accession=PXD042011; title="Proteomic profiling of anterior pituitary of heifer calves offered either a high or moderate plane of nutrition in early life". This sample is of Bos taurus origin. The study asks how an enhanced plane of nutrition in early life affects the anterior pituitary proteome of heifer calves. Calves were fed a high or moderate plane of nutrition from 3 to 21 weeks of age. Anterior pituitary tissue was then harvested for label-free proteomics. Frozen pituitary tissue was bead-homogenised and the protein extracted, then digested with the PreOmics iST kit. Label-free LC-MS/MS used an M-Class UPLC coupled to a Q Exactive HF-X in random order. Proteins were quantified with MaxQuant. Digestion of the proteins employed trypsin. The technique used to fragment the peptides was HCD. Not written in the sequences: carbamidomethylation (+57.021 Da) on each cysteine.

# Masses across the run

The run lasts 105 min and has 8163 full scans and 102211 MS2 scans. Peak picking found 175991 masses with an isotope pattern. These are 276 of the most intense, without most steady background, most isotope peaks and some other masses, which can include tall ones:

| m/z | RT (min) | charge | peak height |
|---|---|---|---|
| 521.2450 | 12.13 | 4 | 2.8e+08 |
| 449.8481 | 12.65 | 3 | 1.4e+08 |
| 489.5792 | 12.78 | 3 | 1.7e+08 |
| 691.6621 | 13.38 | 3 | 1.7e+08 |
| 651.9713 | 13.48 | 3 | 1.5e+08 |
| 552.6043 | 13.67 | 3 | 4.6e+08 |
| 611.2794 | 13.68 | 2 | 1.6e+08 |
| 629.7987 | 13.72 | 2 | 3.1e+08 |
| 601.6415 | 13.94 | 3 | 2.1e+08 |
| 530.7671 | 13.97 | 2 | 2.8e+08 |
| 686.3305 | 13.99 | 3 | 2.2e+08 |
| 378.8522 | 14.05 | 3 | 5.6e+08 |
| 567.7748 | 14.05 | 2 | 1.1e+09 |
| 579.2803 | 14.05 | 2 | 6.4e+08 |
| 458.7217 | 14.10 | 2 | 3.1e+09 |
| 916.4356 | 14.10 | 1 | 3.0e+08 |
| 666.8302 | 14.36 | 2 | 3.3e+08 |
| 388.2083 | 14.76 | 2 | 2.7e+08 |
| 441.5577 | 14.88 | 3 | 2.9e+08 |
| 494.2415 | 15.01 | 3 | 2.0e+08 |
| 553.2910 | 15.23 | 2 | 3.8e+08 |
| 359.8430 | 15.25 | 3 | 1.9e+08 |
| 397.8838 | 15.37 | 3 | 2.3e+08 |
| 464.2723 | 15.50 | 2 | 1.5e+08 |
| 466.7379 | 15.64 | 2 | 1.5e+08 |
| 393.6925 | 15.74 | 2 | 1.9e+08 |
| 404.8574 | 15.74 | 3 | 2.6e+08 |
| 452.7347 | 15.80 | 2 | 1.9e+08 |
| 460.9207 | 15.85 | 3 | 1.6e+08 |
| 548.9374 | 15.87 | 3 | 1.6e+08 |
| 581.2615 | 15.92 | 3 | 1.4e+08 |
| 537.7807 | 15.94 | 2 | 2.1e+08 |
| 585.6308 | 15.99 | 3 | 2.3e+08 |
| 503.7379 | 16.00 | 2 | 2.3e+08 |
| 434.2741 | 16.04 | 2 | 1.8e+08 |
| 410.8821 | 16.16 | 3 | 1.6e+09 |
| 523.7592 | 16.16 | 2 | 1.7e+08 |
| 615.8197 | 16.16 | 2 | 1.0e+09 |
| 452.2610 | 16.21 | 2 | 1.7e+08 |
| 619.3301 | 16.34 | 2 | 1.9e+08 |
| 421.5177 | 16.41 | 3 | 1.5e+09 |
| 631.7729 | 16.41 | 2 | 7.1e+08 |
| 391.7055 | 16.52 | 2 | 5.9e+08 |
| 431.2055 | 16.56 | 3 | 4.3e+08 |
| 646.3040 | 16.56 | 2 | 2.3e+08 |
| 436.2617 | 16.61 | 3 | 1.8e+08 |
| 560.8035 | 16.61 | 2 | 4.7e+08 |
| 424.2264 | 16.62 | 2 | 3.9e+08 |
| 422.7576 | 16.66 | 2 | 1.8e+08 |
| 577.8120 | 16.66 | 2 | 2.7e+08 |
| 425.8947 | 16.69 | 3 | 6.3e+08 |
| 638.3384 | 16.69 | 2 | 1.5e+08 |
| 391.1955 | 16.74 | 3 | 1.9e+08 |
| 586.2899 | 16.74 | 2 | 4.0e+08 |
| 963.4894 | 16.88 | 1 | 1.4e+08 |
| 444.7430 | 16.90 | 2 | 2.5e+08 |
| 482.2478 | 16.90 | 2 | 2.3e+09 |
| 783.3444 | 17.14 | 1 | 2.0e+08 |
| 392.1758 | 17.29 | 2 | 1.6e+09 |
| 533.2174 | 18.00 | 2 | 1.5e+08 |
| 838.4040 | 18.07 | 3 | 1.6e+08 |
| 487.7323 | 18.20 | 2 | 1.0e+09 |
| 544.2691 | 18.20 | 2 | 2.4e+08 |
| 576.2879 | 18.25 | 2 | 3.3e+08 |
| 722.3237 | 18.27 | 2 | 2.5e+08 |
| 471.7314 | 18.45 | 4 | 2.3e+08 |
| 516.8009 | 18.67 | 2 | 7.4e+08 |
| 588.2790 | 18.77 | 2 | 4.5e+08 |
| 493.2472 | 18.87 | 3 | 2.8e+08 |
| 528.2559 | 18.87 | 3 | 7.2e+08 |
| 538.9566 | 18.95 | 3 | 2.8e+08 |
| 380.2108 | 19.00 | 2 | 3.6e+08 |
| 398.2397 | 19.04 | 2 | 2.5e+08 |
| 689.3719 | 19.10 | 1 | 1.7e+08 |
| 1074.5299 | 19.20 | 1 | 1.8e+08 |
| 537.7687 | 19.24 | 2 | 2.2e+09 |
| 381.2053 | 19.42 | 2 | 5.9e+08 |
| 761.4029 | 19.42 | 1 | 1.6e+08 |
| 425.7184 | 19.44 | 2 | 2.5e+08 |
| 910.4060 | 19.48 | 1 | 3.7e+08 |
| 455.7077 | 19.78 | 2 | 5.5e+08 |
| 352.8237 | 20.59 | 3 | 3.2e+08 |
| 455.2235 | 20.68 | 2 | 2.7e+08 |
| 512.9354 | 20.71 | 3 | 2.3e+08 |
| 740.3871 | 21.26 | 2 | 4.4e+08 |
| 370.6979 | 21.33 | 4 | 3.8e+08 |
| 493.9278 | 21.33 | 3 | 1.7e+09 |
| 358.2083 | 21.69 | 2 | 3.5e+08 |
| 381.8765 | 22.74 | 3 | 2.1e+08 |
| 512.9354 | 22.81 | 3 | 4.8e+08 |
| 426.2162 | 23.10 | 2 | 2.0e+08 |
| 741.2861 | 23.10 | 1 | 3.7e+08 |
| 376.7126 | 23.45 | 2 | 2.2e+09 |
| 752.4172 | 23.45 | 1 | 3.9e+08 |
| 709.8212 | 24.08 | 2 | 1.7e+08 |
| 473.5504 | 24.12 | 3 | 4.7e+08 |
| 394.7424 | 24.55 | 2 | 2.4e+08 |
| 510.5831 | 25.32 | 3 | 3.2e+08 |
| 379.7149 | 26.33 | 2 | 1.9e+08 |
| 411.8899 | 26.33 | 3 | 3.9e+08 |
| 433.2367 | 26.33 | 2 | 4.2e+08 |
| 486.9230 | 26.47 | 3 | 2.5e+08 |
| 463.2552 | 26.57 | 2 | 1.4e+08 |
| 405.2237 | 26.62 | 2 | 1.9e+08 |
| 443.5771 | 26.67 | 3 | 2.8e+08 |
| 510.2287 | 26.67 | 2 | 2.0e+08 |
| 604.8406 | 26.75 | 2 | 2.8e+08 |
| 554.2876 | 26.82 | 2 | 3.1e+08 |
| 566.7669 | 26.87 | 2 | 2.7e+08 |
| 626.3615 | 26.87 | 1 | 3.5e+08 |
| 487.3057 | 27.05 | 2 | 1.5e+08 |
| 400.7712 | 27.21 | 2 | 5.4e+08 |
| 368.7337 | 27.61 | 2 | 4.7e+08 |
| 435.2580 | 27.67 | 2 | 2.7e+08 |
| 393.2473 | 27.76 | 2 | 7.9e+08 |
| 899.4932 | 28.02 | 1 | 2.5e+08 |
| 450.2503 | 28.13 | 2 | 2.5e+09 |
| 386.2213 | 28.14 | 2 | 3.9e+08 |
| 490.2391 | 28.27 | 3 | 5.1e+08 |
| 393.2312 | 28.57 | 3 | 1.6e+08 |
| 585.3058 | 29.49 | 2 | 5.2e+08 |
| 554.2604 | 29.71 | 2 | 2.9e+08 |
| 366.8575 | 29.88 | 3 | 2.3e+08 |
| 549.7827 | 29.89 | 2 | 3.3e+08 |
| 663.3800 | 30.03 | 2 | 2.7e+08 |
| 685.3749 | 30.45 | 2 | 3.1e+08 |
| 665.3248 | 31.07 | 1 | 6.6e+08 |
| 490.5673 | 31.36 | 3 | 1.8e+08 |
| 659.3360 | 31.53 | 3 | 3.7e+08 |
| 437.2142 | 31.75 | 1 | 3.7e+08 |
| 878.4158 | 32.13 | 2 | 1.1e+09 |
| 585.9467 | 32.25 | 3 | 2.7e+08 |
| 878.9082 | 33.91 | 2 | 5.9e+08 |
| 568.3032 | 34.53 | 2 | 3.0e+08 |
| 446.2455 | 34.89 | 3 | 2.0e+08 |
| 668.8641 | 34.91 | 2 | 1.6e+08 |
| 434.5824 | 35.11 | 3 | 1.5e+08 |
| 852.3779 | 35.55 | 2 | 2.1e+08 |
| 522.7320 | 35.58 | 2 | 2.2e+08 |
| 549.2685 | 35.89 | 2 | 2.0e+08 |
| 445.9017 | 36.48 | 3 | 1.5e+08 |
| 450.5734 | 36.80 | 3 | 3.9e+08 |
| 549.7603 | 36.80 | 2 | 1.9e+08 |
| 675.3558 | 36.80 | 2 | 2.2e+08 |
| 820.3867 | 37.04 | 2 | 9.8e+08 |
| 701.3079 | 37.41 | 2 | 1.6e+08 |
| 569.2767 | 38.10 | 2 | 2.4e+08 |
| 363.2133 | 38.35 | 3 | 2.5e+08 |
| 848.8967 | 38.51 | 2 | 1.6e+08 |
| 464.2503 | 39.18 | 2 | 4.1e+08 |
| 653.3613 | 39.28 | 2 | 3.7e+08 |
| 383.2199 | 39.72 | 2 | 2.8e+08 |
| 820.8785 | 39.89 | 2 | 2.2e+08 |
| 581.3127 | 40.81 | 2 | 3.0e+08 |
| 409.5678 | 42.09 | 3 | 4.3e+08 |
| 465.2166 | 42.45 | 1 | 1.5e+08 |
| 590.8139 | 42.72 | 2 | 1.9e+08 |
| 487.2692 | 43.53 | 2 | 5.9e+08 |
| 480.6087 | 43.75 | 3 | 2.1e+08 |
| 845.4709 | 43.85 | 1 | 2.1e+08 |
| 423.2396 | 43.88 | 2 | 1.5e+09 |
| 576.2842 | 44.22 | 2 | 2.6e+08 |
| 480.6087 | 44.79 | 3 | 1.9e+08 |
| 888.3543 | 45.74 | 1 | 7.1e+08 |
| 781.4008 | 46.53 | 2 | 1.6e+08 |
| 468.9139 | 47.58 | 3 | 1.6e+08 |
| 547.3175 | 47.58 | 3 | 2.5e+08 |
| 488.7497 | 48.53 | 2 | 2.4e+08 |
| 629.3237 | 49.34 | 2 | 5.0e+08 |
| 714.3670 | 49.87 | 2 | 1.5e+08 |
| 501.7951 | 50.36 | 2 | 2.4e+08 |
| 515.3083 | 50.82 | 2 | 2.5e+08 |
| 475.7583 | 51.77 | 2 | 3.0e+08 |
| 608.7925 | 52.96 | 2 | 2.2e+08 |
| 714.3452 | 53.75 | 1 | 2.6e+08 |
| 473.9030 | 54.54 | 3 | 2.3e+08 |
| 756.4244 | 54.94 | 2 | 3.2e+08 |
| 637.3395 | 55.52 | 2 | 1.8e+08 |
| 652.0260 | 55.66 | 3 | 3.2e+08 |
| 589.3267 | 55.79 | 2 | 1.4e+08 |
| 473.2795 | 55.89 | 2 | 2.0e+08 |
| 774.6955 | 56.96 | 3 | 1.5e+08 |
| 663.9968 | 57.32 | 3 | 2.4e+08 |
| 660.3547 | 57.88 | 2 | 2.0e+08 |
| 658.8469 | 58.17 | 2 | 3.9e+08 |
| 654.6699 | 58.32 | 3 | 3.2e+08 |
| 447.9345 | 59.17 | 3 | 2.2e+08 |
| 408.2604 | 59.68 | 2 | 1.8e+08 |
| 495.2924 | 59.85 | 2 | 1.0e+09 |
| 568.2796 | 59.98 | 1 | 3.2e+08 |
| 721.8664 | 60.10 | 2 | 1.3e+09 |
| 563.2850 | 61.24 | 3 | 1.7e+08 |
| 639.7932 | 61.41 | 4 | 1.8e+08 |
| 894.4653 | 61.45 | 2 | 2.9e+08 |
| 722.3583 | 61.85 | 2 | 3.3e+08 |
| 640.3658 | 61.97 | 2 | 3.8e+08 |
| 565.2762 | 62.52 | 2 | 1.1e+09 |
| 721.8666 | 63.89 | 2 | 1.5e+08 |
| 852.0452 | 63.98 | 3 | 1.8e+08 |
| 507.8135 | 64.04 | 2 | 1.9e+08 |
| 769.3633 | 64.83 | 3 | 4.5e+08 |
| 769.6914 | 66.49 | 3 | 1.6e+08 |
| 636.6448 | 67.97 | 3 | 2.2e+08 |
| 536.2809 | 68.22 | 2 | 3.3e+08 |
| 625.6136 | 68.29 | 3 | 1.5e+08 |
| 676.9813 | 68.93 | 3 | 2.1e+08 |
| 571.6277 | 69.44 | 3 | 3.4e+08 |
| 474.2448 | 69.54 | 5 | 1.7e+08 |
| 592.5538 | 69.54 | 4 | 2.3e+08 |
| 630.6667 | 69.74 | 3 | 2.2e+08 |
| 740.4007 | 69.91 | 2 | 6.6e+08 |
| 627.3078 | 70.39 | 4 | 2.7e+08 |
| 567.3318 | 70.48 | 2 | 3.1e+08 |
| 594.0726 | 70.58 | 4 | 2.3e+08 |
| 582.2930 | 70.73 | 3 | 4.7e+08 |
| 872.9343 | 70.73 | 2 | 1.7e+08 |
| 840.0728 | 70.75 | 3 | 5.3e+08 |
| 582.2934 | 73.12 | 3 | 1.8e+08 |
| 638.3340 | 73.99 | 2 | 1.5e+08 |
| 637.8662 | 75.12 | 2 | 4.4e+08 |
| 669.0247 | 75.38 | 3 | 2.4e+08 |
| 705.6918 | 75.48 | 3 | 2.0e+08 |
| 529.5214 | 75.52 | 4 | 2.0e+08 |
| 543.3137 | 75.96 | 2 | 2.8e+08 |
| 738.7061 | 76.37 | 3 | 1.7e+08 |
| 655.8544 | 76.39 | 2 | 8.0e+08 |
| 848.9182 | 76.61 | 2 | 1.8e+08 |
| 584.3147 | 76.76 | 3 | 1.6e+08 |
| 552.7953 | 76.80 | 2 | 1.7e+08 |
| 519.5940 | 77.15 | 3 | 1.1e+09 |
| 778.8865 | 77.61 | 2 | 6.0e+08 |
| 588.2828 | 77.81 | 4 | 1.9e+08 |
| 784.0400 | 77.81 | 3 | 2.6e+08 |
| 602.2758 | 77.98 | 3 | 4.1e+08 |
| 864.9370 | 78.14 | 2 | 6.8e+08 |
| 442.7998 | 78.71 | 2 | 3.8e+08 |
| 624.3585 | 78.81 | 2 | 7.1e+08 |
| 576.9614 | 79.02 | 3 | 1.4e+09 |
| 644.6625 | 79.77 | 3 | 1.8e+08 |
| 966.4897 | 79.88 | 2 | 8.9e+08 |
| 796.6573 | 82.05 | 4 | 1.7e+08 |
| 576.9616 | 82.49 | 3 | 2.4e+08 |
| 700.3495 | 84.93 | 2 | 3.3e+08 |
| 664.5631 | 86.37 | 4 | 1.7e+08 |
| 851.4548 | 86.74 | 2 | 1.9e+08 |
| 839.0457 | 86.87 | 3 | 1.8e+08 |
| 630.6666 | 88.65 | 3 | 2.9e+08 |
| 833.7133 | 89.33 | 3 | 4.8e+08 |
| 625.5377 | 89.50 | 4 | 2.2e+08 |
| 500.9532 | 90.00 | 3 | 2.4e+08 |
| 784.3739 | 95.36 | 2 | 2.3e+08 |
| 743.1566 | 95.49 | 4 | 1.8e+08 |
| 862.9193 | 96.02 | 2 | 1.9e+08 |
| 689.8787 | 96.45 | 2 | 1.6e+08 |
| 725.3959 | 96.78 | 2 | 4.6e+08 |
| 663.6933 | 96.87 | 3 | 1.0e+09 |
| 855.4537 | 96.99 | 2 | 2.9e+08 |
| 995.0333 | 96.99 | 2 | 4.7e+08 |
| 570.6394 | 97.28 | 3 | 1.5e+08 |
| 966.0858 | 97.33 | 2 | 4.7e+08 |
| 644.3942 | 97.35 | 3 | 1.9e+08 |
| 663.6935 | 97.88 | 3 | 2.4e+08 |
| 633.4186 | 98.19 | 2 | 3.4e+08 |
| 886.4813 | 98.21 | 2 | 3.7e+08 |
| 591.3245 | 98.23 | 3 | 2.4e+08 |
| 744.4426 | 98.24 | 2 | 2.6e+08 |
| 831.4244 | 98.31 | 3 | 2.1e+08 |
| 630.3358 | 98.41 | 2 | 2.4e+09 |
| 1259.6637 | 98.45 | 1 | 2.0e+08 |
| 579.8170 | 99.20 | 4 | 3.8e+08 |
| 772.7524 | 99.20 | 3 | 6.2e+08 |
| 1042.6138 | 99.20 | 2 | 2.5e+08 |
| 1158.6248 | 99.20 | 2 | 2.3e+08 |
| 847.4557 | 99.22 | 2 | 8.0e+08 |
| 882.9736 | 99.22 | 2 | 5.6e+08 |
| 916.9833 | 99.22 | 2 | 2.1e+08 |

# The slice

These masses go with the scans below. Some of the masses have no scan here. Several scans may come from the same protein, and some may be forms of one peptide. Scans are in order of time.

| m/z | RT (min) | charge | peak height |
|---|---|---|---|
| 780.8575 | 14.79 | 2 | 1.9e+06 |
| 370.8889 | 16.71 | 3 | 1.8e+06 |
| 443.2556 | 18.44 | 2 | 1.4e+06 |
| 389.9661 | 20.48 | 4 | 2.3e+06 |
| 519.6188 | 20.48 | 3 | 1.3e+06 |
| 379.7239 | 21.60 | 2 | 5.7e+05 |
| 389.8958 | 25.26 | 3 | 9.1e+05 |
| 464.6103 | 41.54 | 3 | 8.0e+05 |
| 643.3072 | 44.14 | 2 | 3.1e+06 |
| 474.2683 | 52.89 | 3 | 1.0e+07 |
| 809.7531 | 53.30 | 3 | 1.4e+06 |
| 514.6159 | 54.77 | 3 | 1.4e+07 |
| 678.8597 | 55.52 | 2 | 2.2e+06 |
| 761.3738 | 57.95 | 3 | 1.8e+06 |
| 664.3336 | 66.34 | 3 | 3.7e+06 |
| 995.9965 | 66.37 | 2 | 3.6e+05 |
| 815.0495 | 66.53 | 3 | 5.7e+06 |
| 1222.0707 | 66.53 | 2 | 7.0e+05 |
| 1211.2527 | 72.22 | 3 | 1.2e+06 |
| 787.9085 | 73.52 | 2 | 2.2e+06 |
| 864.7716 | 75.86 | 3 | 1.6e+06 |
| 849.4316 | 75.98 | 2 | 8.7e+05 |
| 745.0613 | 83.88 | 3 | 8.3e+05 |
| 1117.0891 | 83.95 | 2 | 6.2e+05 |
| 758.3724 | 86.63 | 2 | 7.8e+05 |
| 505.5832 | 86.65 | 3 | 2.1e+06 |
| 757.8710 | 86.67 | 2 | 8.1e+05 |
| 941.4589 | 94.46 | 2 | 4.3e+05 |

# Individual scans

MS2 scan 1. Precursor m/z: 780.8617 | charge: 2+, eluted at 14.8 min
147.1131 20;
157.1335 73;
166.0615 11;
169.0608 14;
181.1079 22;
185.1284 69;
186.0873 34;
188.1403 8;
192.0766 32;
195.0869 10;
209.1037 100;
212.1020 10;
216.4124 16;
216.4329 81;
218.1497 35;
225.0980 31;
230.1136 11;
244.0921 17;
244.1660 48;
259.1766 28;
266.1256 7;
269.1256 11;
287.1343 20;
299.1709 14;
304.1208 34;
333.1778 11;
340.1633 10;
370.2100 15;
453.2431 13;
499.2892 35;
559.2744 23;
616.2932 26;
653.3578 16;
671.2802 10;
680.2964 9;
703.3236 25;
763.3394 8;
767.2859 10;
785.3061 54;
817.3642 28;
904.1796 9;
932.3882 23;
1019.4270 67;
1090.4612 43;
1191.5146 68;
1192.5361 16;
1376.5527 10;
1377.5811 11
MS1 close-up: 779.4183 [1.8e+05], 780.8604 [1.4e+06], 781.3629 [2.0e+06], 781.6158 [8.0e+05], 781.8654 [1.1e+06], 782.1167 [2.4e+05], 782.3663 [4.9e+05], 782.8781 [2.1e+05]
Interpretation: ALGQTASDNSGPEDAK
Probability correct: 99%
Protein: Uncharacterized protein (LOC515570, F1MF76)
Assigned peaks:
147.1131 → y1 +K
218.1497 → y2 +A
333.1778 → y3 +D
559.2744 → y5 +PE
616.2932 → y6 +G
703.3236 → y7 +S
817.3642 → y8 +N
932.3882 → y9 +D
1019.4270 → y10 +S
1090.4612 → y11 +A
1191.5146 → y12 +T
185.1284 → b2 +AL
370.2100 → b4 +GQ
680.2964 → y14-NH3²⁺
453.2431 → b5-H2O
157.1335 → a2
186.0873 → int GQ
212.1020 → int QT-H2O
230.1136 → int QT
269.1256 → int GQT-H2O
287.1343 → int GQT
299.1709 → int LGQ

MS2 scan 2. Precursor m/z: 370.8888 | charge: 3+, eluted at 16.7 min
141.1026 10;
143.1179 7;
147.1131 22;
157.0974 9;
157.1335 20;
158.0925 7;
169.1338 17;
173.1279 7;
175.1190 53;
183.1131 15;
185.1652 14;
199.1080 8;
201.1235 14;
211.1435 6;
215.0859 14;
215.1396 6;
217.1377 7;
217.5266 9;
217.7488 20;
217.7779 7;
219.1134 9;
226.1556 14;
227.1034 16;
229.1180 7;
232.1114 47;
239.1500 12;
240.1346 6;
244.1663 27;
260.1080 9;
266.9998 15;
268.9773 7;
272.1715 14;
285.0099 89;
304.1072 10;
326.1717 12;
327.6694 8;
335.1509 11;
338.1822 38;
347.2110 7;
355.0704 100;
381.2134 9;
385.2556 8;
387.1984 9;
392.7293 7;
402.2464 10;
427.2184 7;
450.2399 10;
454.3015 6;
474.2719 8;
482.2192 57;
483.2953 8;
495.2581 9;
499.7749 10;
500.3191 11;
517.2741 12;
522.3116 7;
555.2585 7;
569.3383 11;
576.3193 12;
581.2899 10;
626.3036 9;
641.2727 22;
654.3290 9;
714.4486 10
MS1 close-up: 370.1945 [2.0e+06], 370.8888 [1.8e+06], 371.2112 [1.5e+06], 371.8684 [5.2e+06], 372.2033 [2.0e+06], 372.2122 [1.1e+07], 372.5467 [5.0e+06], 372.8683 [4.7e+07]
Interpretation: APEVTIQKPK
Probability correct: 90%
Protein: AHNAK nucleoprotein (AHNAK, A0A3Q1NE82)
Assigned peaks:
147.1131 → y1 +K
244.1663 → y2 +P
500.3191 → y4 +QK
714.4486 → y6 +TI
347.2110 → y9³⁺ +PEV
226.1556 → y2-H2O
483.2953 → y4-NH3
474.2719 → b9-NH3²⁺
141.1026 → a2

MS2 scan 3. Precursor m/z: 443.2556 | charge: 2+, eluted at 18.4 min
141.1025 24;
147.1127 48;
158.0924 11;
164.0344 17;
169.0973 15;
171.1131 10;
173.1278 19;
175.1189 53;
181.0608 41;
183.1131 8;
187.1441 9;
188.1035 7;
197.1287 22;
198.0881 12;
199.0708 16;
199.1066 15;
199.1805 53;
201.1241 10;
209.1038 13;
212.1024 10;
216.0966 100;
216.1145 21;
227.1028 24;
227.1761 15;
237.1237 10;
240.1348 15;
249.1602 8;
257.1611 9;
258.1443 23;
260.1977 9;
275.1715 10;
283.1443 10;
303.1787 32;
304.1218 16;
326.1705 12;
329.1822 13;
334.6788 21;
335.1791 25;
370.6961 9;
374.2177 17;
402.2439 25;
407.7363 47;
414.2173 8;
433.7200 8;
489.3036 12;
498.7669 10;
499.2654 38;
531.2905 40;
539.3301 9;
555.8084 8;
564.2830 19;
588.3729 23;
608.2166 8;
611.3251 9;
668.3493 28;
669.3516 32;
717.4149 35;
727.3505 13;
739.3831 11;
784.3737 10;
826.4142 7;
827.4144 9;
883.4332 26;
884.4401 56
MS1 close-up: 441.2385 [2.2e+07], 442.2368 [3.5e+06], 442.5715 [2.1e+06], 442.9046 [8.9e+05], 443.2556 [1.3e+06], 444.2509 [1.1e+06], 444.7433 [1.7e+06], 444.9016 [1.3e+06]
Against scan 2, this peptide measures about 225.15 Da lighter. Shared peaks include that scan's y1. Moved by the same mass: that scan's y4 to 275.1715 (y2 here), y6 to 489.3036 (y4 here).
Interpretation: APEVTIQK
Probability correct: 99%
Protein: AHNAK nucleoprotein (AHNAK, A0A3Q1NE82)
Assigned peaks:
147.1127 → y1 +K
275.1715 → y2 +Q
489.3036 → y4 +TI
588.3729 → y5 +V
717.4149 → y6 +E
407.7363 → y7²⁺ +P
169.0973 → b2 +AP
257.1611 → y2-H2O
258.1443 → y2-NH3
141.1025 → a2

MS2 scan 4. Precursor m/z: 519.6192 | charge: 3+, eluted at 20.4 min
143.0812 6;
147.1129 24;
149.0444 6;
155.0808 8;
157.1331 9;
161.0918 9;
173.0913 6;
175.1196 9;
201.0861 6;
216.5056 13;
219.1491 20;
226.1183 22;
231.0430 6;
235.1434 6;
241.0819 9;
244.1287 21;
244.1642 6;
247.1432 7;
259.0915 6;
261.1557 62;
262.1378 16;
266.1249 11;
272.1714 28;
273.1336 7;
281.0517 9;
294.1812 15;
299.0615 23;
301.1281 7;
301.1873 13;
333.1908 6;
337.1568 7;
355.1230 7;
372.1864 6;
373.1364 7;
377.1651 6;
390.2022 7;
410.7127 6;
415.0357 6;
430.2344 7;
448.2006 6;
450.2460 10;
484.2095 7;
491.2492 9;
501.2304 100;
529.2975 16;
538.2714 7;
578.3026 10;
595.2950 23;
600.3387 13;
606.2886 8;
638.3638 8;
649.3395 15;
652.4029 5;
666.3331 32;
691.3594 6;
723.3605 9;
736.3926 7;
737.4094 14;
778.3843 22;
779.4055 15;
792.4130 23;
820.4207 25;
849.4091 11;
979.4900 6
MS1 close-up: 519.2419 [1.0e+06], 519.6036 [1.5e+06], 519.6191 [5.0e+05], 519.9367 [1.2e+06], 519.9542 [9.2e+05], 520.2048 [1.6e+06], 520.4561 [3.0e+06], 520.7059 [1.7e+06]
Interpretation: LKGPQNVPFEGDKK
Probability correct: 90%
Protein: 6-phosphogluconate dehydrogenase, decarboxylating (PGD, A0A3S5ZPM3)
Assigned peaks:
147.1129 → y1 +K
723.3605 → y6
820.4207 → y7 +P
410.7127 → y7²⁺
638.3638 → b6
430.2344 → y4-NH3
649.3395 → y12-H2O²⁺

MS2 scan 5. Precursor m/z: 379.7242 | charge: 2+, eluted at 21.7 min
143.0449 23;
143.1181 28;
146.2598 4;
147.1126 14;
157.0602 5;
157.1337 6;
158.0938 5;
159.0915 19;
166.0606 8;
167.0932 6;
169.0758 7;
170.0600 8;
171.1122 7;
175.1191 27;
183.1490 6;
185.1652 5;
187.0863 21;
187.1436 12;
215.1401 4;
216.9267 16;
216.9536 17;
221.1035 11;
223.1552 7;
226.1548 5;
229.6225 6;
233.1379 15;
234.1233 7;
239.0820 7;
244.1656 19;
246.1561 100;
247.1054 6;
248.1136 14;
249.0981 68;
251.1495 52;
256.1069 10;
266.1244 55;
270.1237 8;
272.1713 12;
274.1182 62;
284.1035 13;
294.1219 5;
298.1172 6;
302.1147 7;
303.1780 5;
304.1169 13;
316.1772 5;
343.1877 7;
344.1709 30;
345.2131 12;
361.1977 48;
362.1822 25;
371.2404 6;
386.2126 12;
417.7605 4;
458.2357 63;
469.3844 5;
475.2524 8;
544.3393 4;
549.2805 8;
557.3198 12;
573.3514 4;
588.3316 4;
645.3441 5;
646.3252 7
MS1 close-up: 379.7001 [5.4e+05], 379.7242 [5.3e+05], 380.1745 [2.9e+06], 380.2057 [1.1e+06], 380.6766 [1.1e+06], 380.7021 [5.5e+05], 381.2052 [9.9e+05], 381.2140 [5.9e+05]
Interpretation: LGLVNDK
Probability correct: 55%
Close rivals: other (confidence 45%)
Protein: Regulator of nonsense transcripts 2 (UPF2, A0A3Q1LRF2), if the peptide is right
Assigned peaks:
147.1126 → y1 +K
475.2524 → y4 +VND
588.3316 → y5 +L
645.3441 → y6 +G
171.1122 → b2 +LG
143.1181 → a2

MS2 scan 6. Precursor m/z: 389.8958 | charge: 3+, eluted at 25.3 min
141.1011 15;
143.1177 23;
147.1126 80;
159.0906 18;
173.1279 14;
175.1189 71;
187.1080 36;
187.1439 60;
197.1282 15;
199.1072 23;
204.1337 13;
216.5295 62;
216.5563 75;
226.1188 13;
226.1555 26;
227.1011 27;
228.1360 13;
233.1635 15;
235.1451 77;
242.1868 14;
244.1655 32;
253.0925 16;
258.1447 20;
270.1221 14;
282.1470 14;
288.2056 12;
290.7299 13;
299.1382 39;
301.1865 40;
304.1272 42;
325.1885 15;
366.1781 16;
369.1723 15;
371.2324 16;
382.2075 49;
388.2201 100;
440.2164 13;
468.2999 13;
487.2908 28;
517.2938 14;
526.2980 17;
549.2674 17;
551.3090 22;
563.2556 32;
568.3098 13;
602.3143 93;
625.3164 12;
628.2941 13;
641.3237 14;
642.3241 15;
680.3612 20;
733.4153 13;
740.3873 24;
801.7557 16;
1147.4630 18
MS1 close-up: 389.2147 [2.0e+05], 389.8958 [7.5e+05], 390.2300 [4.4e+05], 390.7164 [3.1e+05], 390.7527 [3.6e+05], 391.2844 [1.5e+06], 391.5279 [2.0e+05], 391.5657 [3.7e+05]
Interpretation: IKAPGVDVSGPK
Probability correct: 99%
Protein: AHNAK nucleoprotein (AHNAK, A0A3Q1NE82)
Assigned peaks:
147.1126 → y1 +K
244.1655 → y2 +P
301.1865 → y3 +G
388.2201 → y4 +S
487.2908 → y5 +V
602.3143 → y6 +D
242.1868 → b2 +IK
226.1555 → y2-H2O
235.1451 → y5-H2O²⁺
740.3873 → y8-H2O
197.1282 → b4-NH3²⁺
226.1188 → int APG
325.1885 → int APGV

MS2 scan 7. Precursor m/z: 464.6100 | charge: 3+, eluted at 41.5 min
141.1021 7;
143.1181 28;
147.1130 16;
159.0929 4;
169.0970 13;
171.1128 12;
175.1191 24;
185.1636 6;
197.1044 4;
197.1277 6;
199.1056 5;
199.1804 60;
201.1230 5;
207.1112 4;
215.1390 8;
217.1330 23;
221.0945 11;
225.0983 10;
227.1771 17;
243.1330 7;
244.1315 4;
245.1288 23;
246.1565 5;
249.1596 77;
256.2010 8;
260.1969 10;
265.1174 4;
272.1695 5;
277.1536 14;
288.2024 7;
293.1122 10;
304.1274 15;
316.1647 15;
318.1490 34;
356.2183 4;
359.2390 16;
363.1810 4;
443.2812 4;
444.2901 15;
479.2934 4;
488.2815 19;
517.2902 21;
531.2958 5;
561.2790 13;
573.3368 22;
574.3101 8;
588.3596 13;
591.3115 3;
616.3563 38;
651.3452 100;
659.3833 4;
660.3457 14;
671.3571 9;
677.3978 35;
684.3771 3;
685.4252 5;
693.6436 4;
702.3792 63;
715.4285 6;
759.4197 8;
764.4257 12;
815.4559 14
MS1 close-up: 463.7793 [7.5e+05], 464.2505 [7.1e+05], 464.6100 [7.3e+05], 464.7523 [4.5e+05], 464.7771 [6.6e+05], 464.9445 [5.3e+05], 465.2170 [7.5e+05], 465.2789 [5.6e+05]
Interpretation: RFVNVVPTFGKK
Probability correct: 70%
Close rivals: other (confidence 30%)
Protein: Small ribosomal subunit protein eS30 (FAU, P62866), if the peptide is right
Assigned peaks:
147.1130 → y1 +K
479.2934 → y4 +FGK
677.3978 → y6 +PT
517.2902 → b4
616.3563 → b5 +V
715.4285 → b6 +V
659.3833 → y6-H2O
588.3596 → a5
Probably mixed in: YLYEIAR (2+, m/z 464.25): y1 175.1191, y2 246.1565, b2 277.1536, y3 359.2390, y4 488.2815, y5 651.3452, y6 764.4257

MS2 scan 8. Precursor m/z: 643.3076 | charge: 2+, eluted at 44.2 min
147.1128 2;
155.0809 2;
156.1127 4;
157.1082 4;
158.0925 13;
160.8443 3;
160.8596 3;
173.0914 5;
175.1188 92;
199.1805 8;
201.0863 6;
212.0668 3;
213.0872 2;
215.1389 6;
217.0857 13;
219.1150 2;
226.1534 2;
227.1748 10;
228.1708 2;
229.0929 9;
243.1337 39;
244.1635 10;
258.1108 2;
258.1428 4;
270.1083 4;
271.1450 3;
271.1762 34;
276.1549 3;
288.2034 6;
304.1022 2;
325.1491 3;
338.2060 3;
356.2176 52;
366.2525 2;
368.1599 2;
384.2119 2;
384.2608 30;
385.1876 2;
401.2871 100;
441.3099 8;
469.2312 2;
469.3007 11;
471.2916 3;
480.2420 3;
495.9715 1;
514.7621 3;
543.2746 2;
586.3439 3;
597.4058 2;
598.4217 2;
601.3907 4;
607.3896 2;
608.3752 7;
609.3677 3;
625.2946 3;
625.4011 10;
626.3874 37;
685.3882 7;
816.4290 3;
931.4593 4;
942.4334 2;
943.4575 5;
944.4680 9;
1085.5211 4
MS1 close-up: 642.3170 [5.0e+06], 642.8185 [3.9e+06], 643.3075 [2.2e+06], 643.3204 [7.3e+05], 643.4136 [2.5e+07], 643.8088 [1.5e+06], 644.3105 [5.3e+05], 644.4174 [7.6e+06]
Interpretation: AEGPDMDVNLPK
Probability correct: 90%
Protein: AHNAK nucleoprotein (AHNAK, A0A3Q1NE82)
Assigned peaks:
147.1128 → y1 +K
244.1635 → y2 +P
471.2916 → y4 +NL
685.3882 → y6 +DV
816.4290 → y7 +M
931.4593 → y8 +D
514.7621 → y9²⁺ +P
1085.5211 → y10 +G
543.2746 → y10²⁺
201.0863 → b2 +AE
258.1108 → b3 +G
226.1534 → y2-H2O
173.0914 → a2

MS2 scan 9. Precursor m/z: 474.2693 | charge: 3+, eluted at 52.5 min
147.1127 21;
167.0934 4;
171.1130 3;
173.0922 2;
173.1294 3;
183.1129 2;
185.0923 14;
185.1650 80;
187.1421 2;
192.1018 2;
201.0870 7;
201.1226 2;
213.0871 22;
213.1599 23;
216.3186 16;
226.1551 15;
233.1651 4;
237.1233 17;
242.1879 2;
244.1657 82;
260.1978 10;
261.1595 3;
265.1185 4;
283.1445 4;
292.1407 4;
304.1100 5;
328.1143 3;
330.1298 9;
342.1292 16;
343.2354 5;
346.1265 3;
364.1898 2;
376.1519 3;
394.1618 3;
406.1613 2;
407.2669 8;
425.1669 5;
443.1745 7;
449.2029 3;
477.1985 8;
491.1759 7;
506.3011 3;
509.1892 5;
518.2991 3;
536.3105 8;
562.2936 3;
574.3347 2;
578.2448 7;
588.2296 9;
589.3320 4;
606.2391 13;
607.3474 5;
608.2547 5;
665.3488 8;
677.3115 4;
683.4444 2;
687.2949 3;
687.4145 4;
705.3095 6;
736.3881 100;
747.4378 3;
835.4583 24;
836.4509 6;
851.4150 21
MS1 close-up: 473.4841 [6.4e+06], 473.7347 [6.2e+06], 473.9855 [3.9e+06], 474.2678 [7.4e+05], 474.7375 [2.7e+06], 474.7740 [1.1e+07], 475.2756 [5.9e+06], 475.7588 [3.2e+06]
Interpretation: unknown

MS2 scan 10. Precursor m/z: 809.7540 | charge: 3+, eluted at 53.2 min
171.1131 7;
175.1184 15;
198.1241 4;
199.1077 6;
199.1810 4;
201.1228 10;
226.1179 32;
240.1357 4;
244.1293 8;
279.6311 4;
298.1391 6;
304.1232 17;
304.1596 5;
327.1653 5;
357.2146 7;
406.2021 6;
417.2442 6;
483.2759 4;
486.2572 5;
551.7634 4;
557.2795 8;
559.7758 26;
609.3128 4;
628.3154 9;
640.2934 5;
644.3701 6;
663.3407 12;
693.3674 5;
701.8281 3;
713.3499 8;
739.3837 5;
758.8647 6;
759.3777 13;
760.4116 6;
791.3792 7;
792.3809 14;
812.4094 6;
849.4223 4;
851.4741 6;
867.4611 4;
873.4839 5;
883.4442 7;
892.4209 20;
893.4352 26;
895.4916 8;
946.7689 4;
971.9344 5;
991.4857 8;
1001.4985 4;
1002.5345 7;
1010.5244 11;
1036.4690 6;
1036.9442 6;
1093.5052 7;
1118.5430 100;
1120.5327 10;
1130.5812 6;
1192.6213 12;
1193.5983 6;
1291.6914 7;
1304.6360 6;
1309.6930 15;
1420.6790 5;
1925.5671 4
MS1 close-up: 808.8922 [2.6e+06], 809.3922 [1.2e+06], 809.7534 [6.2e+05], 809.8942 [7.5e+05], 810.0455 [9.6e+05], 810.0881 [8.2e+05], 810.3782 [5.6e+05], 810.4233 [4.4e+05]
Interpretation: GAKPQGSLGVDISVPQTEGSISGSR
Probability correct: 90%
Protein: AHNAK nucleoprotein (AHNAK, A0A3Q1NE82)
Assigned peaks:
175.1184 → y1 +R
406.2021 → y4 +SGS
663.3407 → y7 +GSI
792.3809 → y8 +E
893.4352 → y9 +T
1118.5430 → y11 +PQ
559.7758 → y11²⁺
609.3128 → y12²⁺ +V
1304.6360 → y13 +S
895.4916 → b10
1010.5244 → b11 +D
1309.6930 → b14 +ISV
240.1357 → b3-NH3
1192.6213 → b13-H2O
1193.5983 → b13-NH3
1291.6914 → b14-H2O
1002.5345 → b21-H2O²⁺
171.1131 → int LG
198.1241 → int PQ-CO
201.1228 → int SL
226.1179 → int PQ
327.1653 → int PQT
357.2146 → int SLGV

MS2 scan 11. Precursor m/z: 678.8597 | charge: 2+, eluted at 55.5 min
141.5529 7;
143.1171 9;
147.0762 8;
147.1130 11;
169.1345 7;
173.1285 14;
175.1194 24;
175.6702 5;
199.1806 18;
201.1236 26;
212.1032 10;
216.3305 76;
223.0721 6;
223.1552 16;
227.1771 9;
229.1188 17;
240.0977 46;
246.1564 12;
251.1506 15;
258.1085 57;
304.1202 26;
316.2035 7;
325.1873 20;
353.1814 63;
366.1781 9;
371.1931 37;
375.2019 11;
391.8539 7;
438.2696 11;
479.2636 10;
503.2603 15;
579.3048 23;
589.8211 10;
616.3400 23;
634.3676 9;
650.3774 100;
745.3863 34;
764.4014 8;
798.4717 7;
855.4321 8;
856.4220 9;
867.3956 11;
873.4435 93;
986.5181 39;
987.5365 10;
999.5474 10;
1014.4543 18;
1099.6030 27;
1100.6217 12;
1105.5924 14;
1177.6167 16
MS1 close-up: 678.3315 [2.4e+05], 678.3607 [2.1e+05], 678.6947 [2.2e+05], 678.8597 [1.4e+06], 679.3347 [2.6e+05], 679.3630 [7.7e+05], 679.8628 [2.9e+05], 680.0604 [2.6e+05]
Interpretation: EQLIQELQEAR
Probability correct: 99%
Protein: GRIP1 associated protein 1 (GRIPAP1, E1BPP9)
Assigned peaks:
175.1194 → y1 +R
246.1564 → y2 +A
375.2019 → y3 +E
503.2603 → y4 +Q
616.3400 → y5 +L
745.3863 → y6 +E
873.4435 → y7 +Q
986.5181 → y8 +I
1099.6030 → y9 +L
258.1085 → b2 +EQ
371.1931 → b3 +L
855.4321 → y7-H2O
856.4220 → y7-NH3
240.0977 → b2-H2O
353.1814 → b3-H2O
199.1806 → int LI-CO
227.1771 → int LI

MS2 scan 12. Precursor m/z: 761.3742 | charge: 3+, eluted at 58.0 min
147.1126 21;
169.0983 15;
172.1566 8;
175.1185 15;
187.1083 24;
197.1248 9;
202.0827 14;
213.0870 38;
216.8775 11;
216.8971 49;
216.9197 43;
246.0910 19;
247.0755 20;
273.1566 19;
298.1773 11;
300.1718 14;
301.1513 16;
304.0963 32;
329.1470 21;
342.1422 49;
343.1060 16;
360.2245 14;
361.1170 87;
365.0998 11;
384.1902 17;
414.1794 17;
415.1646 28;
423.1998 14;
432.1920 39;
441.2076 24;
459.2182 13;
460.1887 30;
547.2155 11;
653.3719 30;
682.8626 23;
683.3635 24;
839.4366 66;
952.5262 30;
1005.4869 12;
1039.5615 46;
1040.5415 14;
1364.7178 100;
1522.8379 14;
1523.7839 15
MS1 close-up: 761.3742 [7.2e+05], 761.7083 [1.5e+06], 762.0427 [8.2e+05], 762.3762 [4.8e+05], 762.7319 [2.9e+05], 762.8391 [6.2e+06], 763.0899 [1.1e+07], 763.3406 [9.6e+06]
Interpretation: GGMDVSGGVSAPDISLGEGHVNVK
Probability correct: 90%
Protein: AHNAK nucleoprotein (AHNAK, A0A3Q1NE82)
Assigned peaks:
147.1126 → y1 +K
360.2245 → y3 +NV
653.3719 → y6 +GHV
839.4366 → y8 +GE
952.5262 → y9 +L
1039.5615 → y10 +S
1364.7178 → y13 +PDI
682.8626 → y13²⁺
246.0910 → b3 +GGM
361.1170 → b4 +D
460.1887 → b5 +V
547.2155 → b6 +S
343.1060 → b4-H2O
432.1920 → a5
169.0983 → int AP
187.1083 → int VS
202.0827 → int SGG
213.0870 → int PD
247.0755 → int MD
301.1513 → int VSGG
304.0963 → int GMD
423.1998 → int EGHV
683.3635 → y13²⁺ isotope

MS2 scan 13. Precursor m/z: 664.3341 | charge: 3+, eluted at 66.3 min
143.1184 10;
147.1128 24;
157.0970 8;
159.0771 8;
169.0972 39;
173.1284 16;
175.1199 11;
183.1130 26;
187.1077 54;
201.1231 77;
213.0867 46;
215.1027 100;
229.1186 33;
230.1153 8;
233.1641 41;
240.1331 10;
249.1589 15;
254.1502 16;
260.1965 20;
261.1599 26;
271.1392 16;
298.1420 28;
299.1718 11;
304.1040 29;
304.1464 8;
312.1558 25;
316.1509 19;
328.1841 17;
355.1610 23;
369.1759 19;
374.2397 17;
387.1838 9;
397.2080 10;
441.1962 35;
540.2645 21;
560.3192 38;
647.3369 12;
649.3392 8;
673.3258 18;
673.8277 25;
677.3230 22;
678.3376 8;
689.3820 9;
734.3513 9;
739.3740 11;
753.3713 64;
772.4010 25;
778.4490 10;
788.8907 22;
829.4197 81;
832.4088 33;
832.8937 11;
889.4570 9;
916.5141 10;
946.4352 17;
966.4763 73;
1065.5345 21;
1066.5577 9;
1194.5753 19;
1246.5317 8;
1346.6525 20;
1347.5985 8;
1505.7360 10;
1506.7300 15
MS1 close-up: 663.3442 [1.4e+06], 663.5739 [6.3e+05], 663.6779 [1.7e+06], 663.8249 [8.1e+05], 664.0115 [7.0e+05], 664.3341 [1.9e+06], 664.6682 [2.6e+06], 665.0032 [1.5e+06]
Interpretation: VDLSAPDVEVHGPDWNLK
Probability correct: 99%
Protein: AHNAK nucleoprotein (AHNAK, A0A3Q1NE82)
Assigned peaks:
147.1128 → y1 +K
260.1965 → y2 +L
374.2397 → y3 +N
560.3192 → y4 +W
772.4010 → y6 +PD
829.4197 → y7 +G
966.4763 → y8 +H
647.3369 → y11²⁺ +VEV
1505.7360 → y13 +PD
753.3713 → y13²⁺
788.8907 → y14²⁺ +A
832.4088 → y15²⁺ +S
215.1027 → b2 +VD
328.1841 → b3 +L
397.2080 → b4-H2O
187.1077 → a2
159.0771 → int SA
169.0972 → int AP
173.1284 → int LS-CO
183.1130 → int LS-H2O
201.1231 → int LS
213.0867 → int PD
229.1186 → int DL
298.1420 → int DLS-H2O
312.1558 → int PDV
316.1509 → int DLS
441.1962 → int PDVE
540.2645 → int PDVEV
677.3230 → int PDVEVH
1506.7300 → y13 isotope

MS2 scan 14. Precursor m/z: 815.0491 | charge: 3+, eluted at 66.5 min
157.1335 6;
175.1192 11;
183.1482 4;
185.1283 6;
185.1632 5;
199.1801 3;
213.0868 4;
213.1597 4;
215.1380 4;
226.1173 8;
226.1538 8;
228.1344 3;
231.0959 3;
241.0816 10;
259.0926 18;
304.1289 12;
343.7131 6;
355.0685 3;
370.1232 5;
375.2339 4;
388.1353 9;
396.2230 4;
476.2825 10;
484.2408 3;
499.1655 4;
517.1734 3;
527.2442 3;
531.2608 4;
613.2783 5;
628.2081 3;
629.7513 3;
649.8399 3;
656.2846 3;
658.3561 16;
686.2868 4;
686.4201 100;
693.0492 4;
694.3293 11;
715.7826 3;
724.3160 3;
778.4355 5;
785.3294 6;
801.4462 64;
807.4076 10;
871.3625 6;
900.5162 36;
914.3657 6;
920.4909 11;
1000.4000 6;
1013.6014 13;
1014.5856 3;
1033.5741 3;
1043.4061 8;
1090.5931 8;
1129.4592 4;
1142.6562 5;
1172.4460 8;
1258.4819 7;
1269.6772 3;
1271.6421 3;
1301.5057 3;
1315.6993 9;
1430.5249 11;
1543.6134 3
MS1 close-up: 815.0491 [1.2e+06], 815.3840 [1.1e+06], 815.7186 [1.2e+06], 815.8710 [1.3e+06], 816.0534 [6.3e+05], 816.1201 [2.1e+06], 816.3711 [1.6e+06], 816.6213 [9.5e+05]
Interpretation: GDPKEEEEEEEELVDPLTTVR
Probability correct: 99%
Protein: Cytochrome b-c1 complex subunit 6, mitochondrial (UQCRH, P00126)
Assigned peaks:
175.1192 → y1 +R
375.2339 → y3 +TV
476.2825 → y4 +T
686.4201 → y6 +PL
343.7131 → y6²⁺
801.4462 → y7 +D
900.5162 → y8 +V
1013.6014 → y9 +L
1142.6562 → y10 +E
527.2442 → b5
656.2846 → b6 +E
785.3294 → b7 +E
914.3657 → b8 +E
1043.4061 → b9 +E
1172.4460 → b10 +E
1301.5057 → b11 +E
1430.5249 → b12 +E
715.7826 → b12²⁺
1543.6134 → b13 +L
185.1632 → int LV-CO
213.0868 → int DP
213.1597 → int LV
215.1380 → int LT
226.1538 → int PK
231.0959 → int EE-CO
241.0816 → int EE-H2O
259.0926 → int EE
370.1232 → int EEE-H2O
388.1353 → int EEE
484.2408 → int PKEE
517.1734 → int EEEE
613.2783 → int PKEEE

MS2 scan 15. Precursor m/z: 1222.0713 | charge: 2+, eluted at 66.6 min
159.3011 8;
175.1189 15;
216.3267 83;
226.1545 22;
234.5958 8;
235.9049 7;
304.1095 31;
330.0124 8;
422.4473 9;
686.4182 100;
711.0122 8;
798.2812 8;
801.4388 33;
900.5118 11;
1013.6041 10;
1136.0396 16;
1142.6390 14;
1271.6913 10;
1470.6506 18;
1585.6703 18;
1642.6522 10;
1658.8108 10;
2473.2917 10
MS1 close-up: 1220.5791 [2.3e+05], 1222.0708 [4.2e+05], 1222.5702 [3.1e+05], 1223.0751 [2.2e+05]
The same neutral mass as scan 14, at another charge and at about the same time. Shared peaks include scan 14's y1, y6, y7, y8, y9 and y10.
Interpretation: GDPKEEEEEEEELVDPLTTVR
Probability correct: 90%
Protein: Cytochrome b-c1 complex subunit 6, mitochondrial (UQCRH, P00126)
Assigned peaks:
175.1189 → y1 +R
686.4182 → y6
801.4388 → y7 +D
900.5118 → y8 +V
1013.6041 → y9 +L
1142.6390 → y10 +E
1271.6913 → y11 +E
1658.8108 → y14 +EEE
1136.0396 → y19²⁺
226.1545 → int PK

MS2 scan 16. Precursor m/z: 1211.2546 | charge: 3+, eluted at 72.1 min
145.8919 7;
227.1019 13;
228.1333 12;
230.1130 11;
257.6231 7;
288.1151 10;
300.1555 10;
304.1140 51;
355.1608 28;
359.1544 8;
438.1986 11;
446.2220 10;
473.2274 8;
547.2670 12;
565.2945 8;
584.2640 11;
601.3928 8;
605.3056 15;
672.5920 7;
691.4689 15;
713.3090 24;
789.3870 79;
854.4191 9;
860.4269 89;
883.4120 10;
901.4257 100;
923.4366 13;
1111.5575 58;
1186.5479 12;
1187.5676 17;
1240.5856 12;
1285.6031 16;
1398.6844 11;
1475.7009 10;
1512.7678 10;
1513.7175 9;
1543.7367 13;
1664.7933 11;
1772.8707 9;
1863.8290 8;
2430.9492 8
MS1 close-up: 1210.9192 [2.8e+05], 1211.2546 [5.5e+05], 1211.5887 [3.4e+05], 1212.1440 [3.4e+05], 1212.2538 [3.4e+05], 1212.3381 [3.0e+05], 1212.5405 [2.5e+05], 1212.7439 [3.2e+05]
Interpretation: VGGNKPAGGDFGEVLNSTASASATTTEPLPEQTQEGL as its M+1 isotope
Probability correct: 85%
Close rivals: other (confidence 15%)
Protein: Tumor protein D52 (TPD52, E1BE76)
Assigned peaks:
446.2220 → y4
547.2670 → y5 +T
901.4257 → y8 +PEQ
1111.5575 → y10 +PL
1240.5856 → y11 +E
1543.7367 → y14 +TTT
1772.8707 → y17 +ASA
1186.5479 → b13
1285.6031 → b14 +V
1398.6844 → b15 +L
1512.7678 → b16 +N
300.1555 → y3-H2O
883.4120 → y8-H2O
1187.5676 → b26-NH3²⁺
230.1130 → int ASA
355.1608 → int PEQ
359.1544 → int EQT
565.2945 → int PLPEQ
584.2640 → int PEQTQ
713.3090 → int PEQTQE

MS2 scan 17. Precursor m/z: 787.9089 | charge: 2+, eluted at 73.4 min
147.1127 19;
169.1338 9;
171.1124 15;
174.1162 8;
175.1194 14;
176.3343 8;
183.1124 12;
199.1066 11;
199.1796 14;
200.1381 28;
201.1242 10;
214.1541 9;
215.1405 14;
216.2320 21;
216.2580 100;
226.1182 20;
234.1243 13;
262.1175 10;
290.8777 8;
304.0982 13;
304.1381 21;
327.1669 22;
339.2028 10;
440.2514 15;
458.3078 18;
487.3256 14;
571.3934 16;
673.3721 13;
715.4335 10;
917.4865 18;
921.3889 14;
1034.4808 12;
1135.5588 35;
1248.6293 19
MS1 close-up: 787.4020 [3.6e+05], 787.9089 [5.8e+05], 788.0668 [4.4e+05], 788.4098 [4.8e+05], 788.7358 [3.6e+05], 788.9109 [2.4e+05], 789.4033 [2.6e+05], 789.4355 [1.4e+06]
Interpretation: TPQISMSDIDLNLK
Probability correct: 99%
Protein: AHNAK nucleoprotein (AHNAK, A0A3Q1NE82)
Assigned peaks:
147.1127 → y1 +K
487.3256 → y4 +LNL
715.4335 → y6 +ID
917.4865 → y8 +SD
1135.5588 → y10 +SM
1248.6293 → y11 +I
199.1066 → b2 +TP
327.1669 → b3 +Q
440.2514 → b4 +I
171.1124 → a2
339.2028 → int PQI

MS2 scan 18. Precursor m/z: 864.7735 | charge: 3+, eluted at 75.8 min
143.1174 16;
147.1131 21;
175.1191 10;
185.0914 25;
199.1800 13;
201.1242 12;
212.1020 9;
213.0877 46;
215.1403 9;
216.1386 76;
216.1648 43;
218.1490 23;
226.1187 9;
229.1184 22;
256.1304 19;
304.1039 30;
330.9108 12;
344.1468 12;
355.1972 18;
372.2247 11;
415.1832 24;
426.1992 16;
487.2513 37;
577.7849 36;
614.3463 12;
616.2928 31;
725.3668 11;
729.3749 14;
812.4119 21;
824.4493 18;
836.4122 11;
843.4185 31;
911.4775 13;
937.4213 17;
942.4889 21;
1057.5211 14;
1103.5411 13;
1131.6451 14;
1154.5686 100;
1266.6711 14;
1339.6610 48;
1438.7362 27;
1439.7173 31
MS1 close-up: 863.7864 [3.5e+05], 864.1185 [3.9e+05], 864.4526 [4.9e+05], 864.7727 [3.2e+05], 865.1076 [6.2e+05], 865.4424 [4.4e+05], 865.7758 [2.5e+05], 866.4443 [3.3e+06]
Interpretation: ADIDISGPKVDIDVPDVNIEGPDAK
Probability correct: 90%
Protein: AHNAK nucleoprotein (AHNAK, A0A3Q1NE82)
Assigned peaks:
147.1131 → y1 +K
218.1490 → y2 +A
487.2513 → y5 +GPD
616.2928 → y6 +E
729.3749 → y7 +I
843.4185 → y8 +N
942.4889 → y9 +V
1057.5211 → y10 +D
1154.5686 → y11 +P
577.7849 → y11²⁺
415.1832 → b4
1339.6610 → b13
1438.7362 → b14 +V
201.1242 → y2-NH3
185.0914 → int PD-CO
213.0877 → int PD
229.1184 → int DI
344.1468 → int DID
355.1972 → int ISGP
426.1992 → int PDVN

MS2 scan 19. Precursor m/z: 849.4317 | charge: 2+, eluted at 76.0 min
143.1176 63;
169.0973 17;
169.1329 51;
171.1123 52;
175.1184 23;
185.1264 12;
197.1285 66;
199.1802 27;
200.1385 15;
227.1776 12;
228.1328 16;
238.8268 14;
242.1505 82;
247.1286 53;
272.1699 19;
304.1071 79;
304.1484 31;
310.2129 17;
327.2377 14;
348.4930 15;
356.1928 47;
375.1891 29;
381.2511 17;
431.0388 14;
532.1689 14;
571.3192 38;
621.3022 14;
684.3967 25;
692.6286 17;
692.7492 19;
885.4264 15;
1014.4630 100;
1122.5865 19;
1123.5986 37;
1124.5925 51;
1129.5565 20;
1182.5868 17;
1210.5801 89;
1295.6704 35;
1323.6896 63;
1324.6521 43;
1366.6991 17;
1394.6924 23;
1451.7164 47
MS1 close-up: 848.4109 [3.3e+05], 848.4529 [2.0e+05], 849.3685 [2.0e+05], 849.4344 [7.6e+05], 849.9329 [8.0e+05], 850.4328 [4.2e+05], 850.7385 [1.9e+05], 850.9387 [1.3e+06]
Interpretation: RFGPYYTEPVIAGLD
Probability correct: 99%
Protein: Proteasome subunit beta type-3 (PSMB3, P33672)
Assigned peaks:
247.1286 → y2 +LD
304.1484 → y3 +G
375.1891 → y4 +A
684.3967 → y7 +PVI
621.3022 → b5
885.4264 → b7 +YT
1014.4630 → b8 +E
1210.5801 → b10 +PV
1323.6896 → b11 +I
1394.6924 → b12 +A
1451.7164 → b13 +G
1182.5868 → a10
1295.6704 → a11
242.1505 → int IAG
310.2129 → int PVI

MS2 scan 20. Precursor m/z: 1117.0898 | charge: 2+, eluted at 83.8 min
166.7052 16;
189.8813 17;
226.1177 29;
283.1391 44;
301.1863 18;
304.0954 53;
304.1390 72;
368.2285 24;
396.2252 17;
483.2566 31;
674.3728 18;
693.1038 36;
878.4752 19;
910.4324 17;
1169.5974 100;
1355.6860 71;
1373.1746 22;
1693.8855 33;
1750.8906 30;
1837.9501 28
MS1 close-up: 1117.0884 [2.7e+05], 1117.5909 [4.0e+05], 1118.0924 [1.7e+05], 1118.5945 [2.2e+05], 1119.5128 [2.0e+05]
Interpretation: GPQISGPQISVPDVDLSLEGPK
Probability correct: 90%
Protein: AHNAK nucleoprotein (AHNAK, A0A3Q1NE82)
Assigned peaks:
301.1863 → y3 +GPK
1169.5974 → y11
1355.6860 → y13 +SV
1693.8855 → y16 +PQI
1750.8906 → y17 +G
1837.9501 → y18 +S
283.1391 → b3 +GPQ
396.2252 → b4 +I
483.2566 → b5 +S
878.4752 → b9
368.2285 → a4
226.1177 → int PQ

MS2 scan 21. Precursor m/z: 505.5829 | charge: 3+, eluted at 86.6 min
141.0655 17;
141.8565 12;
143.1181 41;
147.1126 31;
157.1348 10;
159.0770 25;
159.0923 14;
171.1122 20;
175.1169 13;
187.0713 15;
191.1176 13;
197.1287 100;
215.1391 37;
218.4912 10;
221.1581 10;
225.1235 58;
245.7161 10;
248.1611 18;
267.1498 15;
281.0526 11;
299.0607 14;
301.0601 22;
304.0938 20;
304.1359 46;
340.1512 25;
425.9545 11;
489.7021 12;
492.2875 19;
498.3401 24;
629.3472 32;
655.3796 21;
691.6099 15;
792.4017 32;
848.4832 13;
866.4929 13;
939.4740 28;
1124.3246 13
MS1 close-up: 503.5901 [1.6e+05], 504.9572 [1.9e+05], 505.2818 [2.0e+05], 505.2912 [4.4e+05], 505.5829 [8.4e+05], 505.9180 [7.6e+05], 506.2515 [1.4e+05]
Interpretation: ELDAFFYHMLTK
Probability correct: 99%
Protein: Secretagogin (SCGN, A5PJN0)
Assigned peaks:
147.1126 → y1 +K
248.1611 → y2 +T
492.2875 → y4 +ML
629.3472 → y5 +H
792.4017 → y6 +Y
939.4740 → y7 +F
225.1235 → b2-H2O
340.1512 → b3-H2O
215.1391 → a2

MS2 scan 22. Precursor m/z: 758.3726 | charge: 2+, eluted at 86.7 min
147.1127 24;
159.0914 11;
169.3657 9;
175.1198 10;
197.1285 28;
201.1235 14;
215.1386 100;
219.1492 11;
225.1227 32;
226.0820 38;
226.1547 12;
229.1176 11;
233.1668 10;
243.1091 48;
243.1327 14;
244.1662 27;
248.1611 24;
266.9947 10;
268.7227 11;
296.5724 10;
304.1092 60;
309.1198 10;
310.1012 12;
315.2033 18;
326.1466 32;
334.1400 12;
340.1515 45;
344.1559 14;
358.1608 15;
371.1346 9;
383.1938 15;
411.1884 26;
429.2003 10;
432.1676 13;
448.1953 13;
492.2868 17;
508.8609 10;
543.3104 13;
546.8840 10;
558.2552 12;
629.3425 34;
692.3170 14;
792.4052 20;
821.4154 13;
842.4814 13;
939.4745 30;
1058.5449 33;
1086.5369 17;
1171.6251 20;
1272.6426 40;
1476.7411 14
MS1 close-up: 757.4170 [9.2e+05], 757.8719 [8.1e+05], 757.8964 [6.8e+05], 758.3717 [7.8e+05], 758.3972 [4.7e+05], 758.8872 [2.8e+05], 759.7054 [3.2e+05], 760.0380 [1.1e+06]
Interpretation: ELDAFFYHMLTK as its M+1 isotope
Probability correct: 99%
Protein: Secretagogin (SCGN, A5PJN0)
Assigned peaks:
147.1127 → y1 +K
248.1611 → y2 +T
492.2868 → y4 +ML
629.3425 → y5 +H
792.4052 → y6 +Y
939.4745 → y7 +F
1086.5369 → y8 +F
243.1327 → b2 +EL
358.1608 → b3 +D
429.2003 → b4 +A
225.1227 → b2-H2O
340.1515 → b3-H2O
411.1884 → b4-H2O
558.2552 → b5-H2O
215.1386 → a2
334.1400 → int DAF
432.1676 → int YHM
448.1953 → int FYH

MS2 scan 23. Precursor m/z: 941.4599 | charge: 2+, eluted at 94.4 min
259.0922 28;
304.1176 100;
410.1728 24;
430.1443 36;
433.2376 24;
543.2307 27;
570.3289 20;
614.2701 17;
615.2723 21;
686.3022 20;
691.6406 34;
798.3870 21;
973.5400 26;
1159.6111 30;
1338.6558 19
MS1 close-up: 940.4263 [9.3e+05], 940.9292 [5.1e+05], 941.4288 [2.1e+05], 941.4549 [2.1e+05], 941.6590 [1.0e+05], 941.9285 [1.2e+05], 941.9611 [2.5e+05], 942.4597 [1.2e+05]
Interpretation: FFDANQWADILQASGAK
Probability correct: 90%
Protein: Alpha-L-fucosidase (FUCA2, F1N5H2)
Assigned peaks:
433.2376 → y5
973.5400 → y10
1159.6111 → y11 +W
410.1728 → b3 +FFD

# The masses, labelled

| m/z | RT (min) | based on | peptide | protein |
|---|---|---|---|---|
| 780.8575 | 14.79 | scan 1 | ALGQTASDNSGPEDAK | Uncharacterized protein (F1MF76) |
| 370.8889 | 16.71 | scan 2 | APEVTIQKPK | AHNAK |
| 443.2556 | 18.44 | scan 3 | APEVTIQK | AHNAK |
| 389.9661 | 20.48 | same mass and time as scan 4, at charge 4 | LKGPQNVPFEGDKK | PGD |
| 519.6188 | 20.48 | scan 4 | LKGPQNVPFEGDKK | PGD |
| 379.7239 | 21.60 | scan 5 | LGLVNDK (uncertain) | UPF2, if the peptide is right |
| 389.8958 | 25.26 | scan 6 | IKAPGVDVSGPK | AHNAK |
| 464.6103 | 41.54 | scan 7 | RFVNVVPTFGKK (uncertain) | FAU, if the peptide is right |
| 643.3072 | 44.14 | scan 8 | AEGPDMDVNLPK | AHNAK |
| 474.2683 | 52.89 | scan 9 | unlabelled | - |
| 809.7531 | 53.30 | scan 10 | GAKPQGSLGVDISVPQTEGSISGSR | AHNAK |
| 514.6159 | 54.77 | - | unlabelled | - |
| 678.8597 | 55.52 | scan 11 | EQLIQELQEAR | GRIPAP1 |
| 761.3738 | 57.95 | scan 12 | GGMDVSGGVSAPDISLGEGHVNVK | AHNAK |
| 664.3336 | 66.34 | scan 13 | VDLSAPDVEVHGPDWNLK | AHNAK |
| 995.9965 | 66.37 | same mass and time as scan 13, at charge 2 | VDLSAPDVEVHGPDWNLK | AHNAK |
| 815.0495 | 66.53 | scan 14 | GDPKEEEEEEEELVDPLTTVR | UQCRH |
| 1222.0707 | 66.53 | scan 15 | GDPKEEEEEEEELVDPLTTVR | UQCRH |
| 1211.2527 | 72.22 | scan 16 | VGGNKPAGGDFGEVLNSTASASATTTEPLPEQTQEGL as its M+1 isotope | TPD52 |
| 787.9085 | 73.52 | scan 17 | TPQISMSDIDLNLK | AHNAK |
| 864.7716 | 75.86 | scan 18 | ADIDISGPKVDIDVPDVNIEGPDAK | AHNAK |
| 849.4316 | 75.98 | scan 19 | RFGPYYTEPVIAGLD | PSMB3 |
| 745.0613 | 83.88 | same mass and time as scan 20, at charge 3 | GPQISGPQISVPDVDLSLEGPK | AHNAK |
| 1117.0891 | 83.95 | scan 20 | GPQISGPQISVPDVDLSLEGPK | AHNAK |
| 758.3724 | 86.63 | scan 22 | ELDAFFYHMLTK as its M+1 isotope | SCGN |
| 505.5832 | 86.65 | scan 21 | ELDAFFYHMLTK | SCGN |
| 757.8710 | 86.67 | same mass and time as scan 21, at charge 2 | ELDAFFYHMLTK | SCGN |
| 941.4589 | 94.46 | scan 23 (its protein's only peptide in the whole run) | FFDANQWADILQASGAK | FUCA2 (rests on one peptide) |

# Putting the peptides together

- Scans 2, 3, 6, 8, 10, 12, 13, 17, 18 and 20: 10 peptides of AHNAK nucleoprotein (AHNAK, A0A3Q1NE82). These scans cover residues 390-414, 492-501, 982-999, 2577-2588, 3957-3981, 4258-4271, 4887-4898, 5191-5212 and 5318-5341 of its 5640 residues.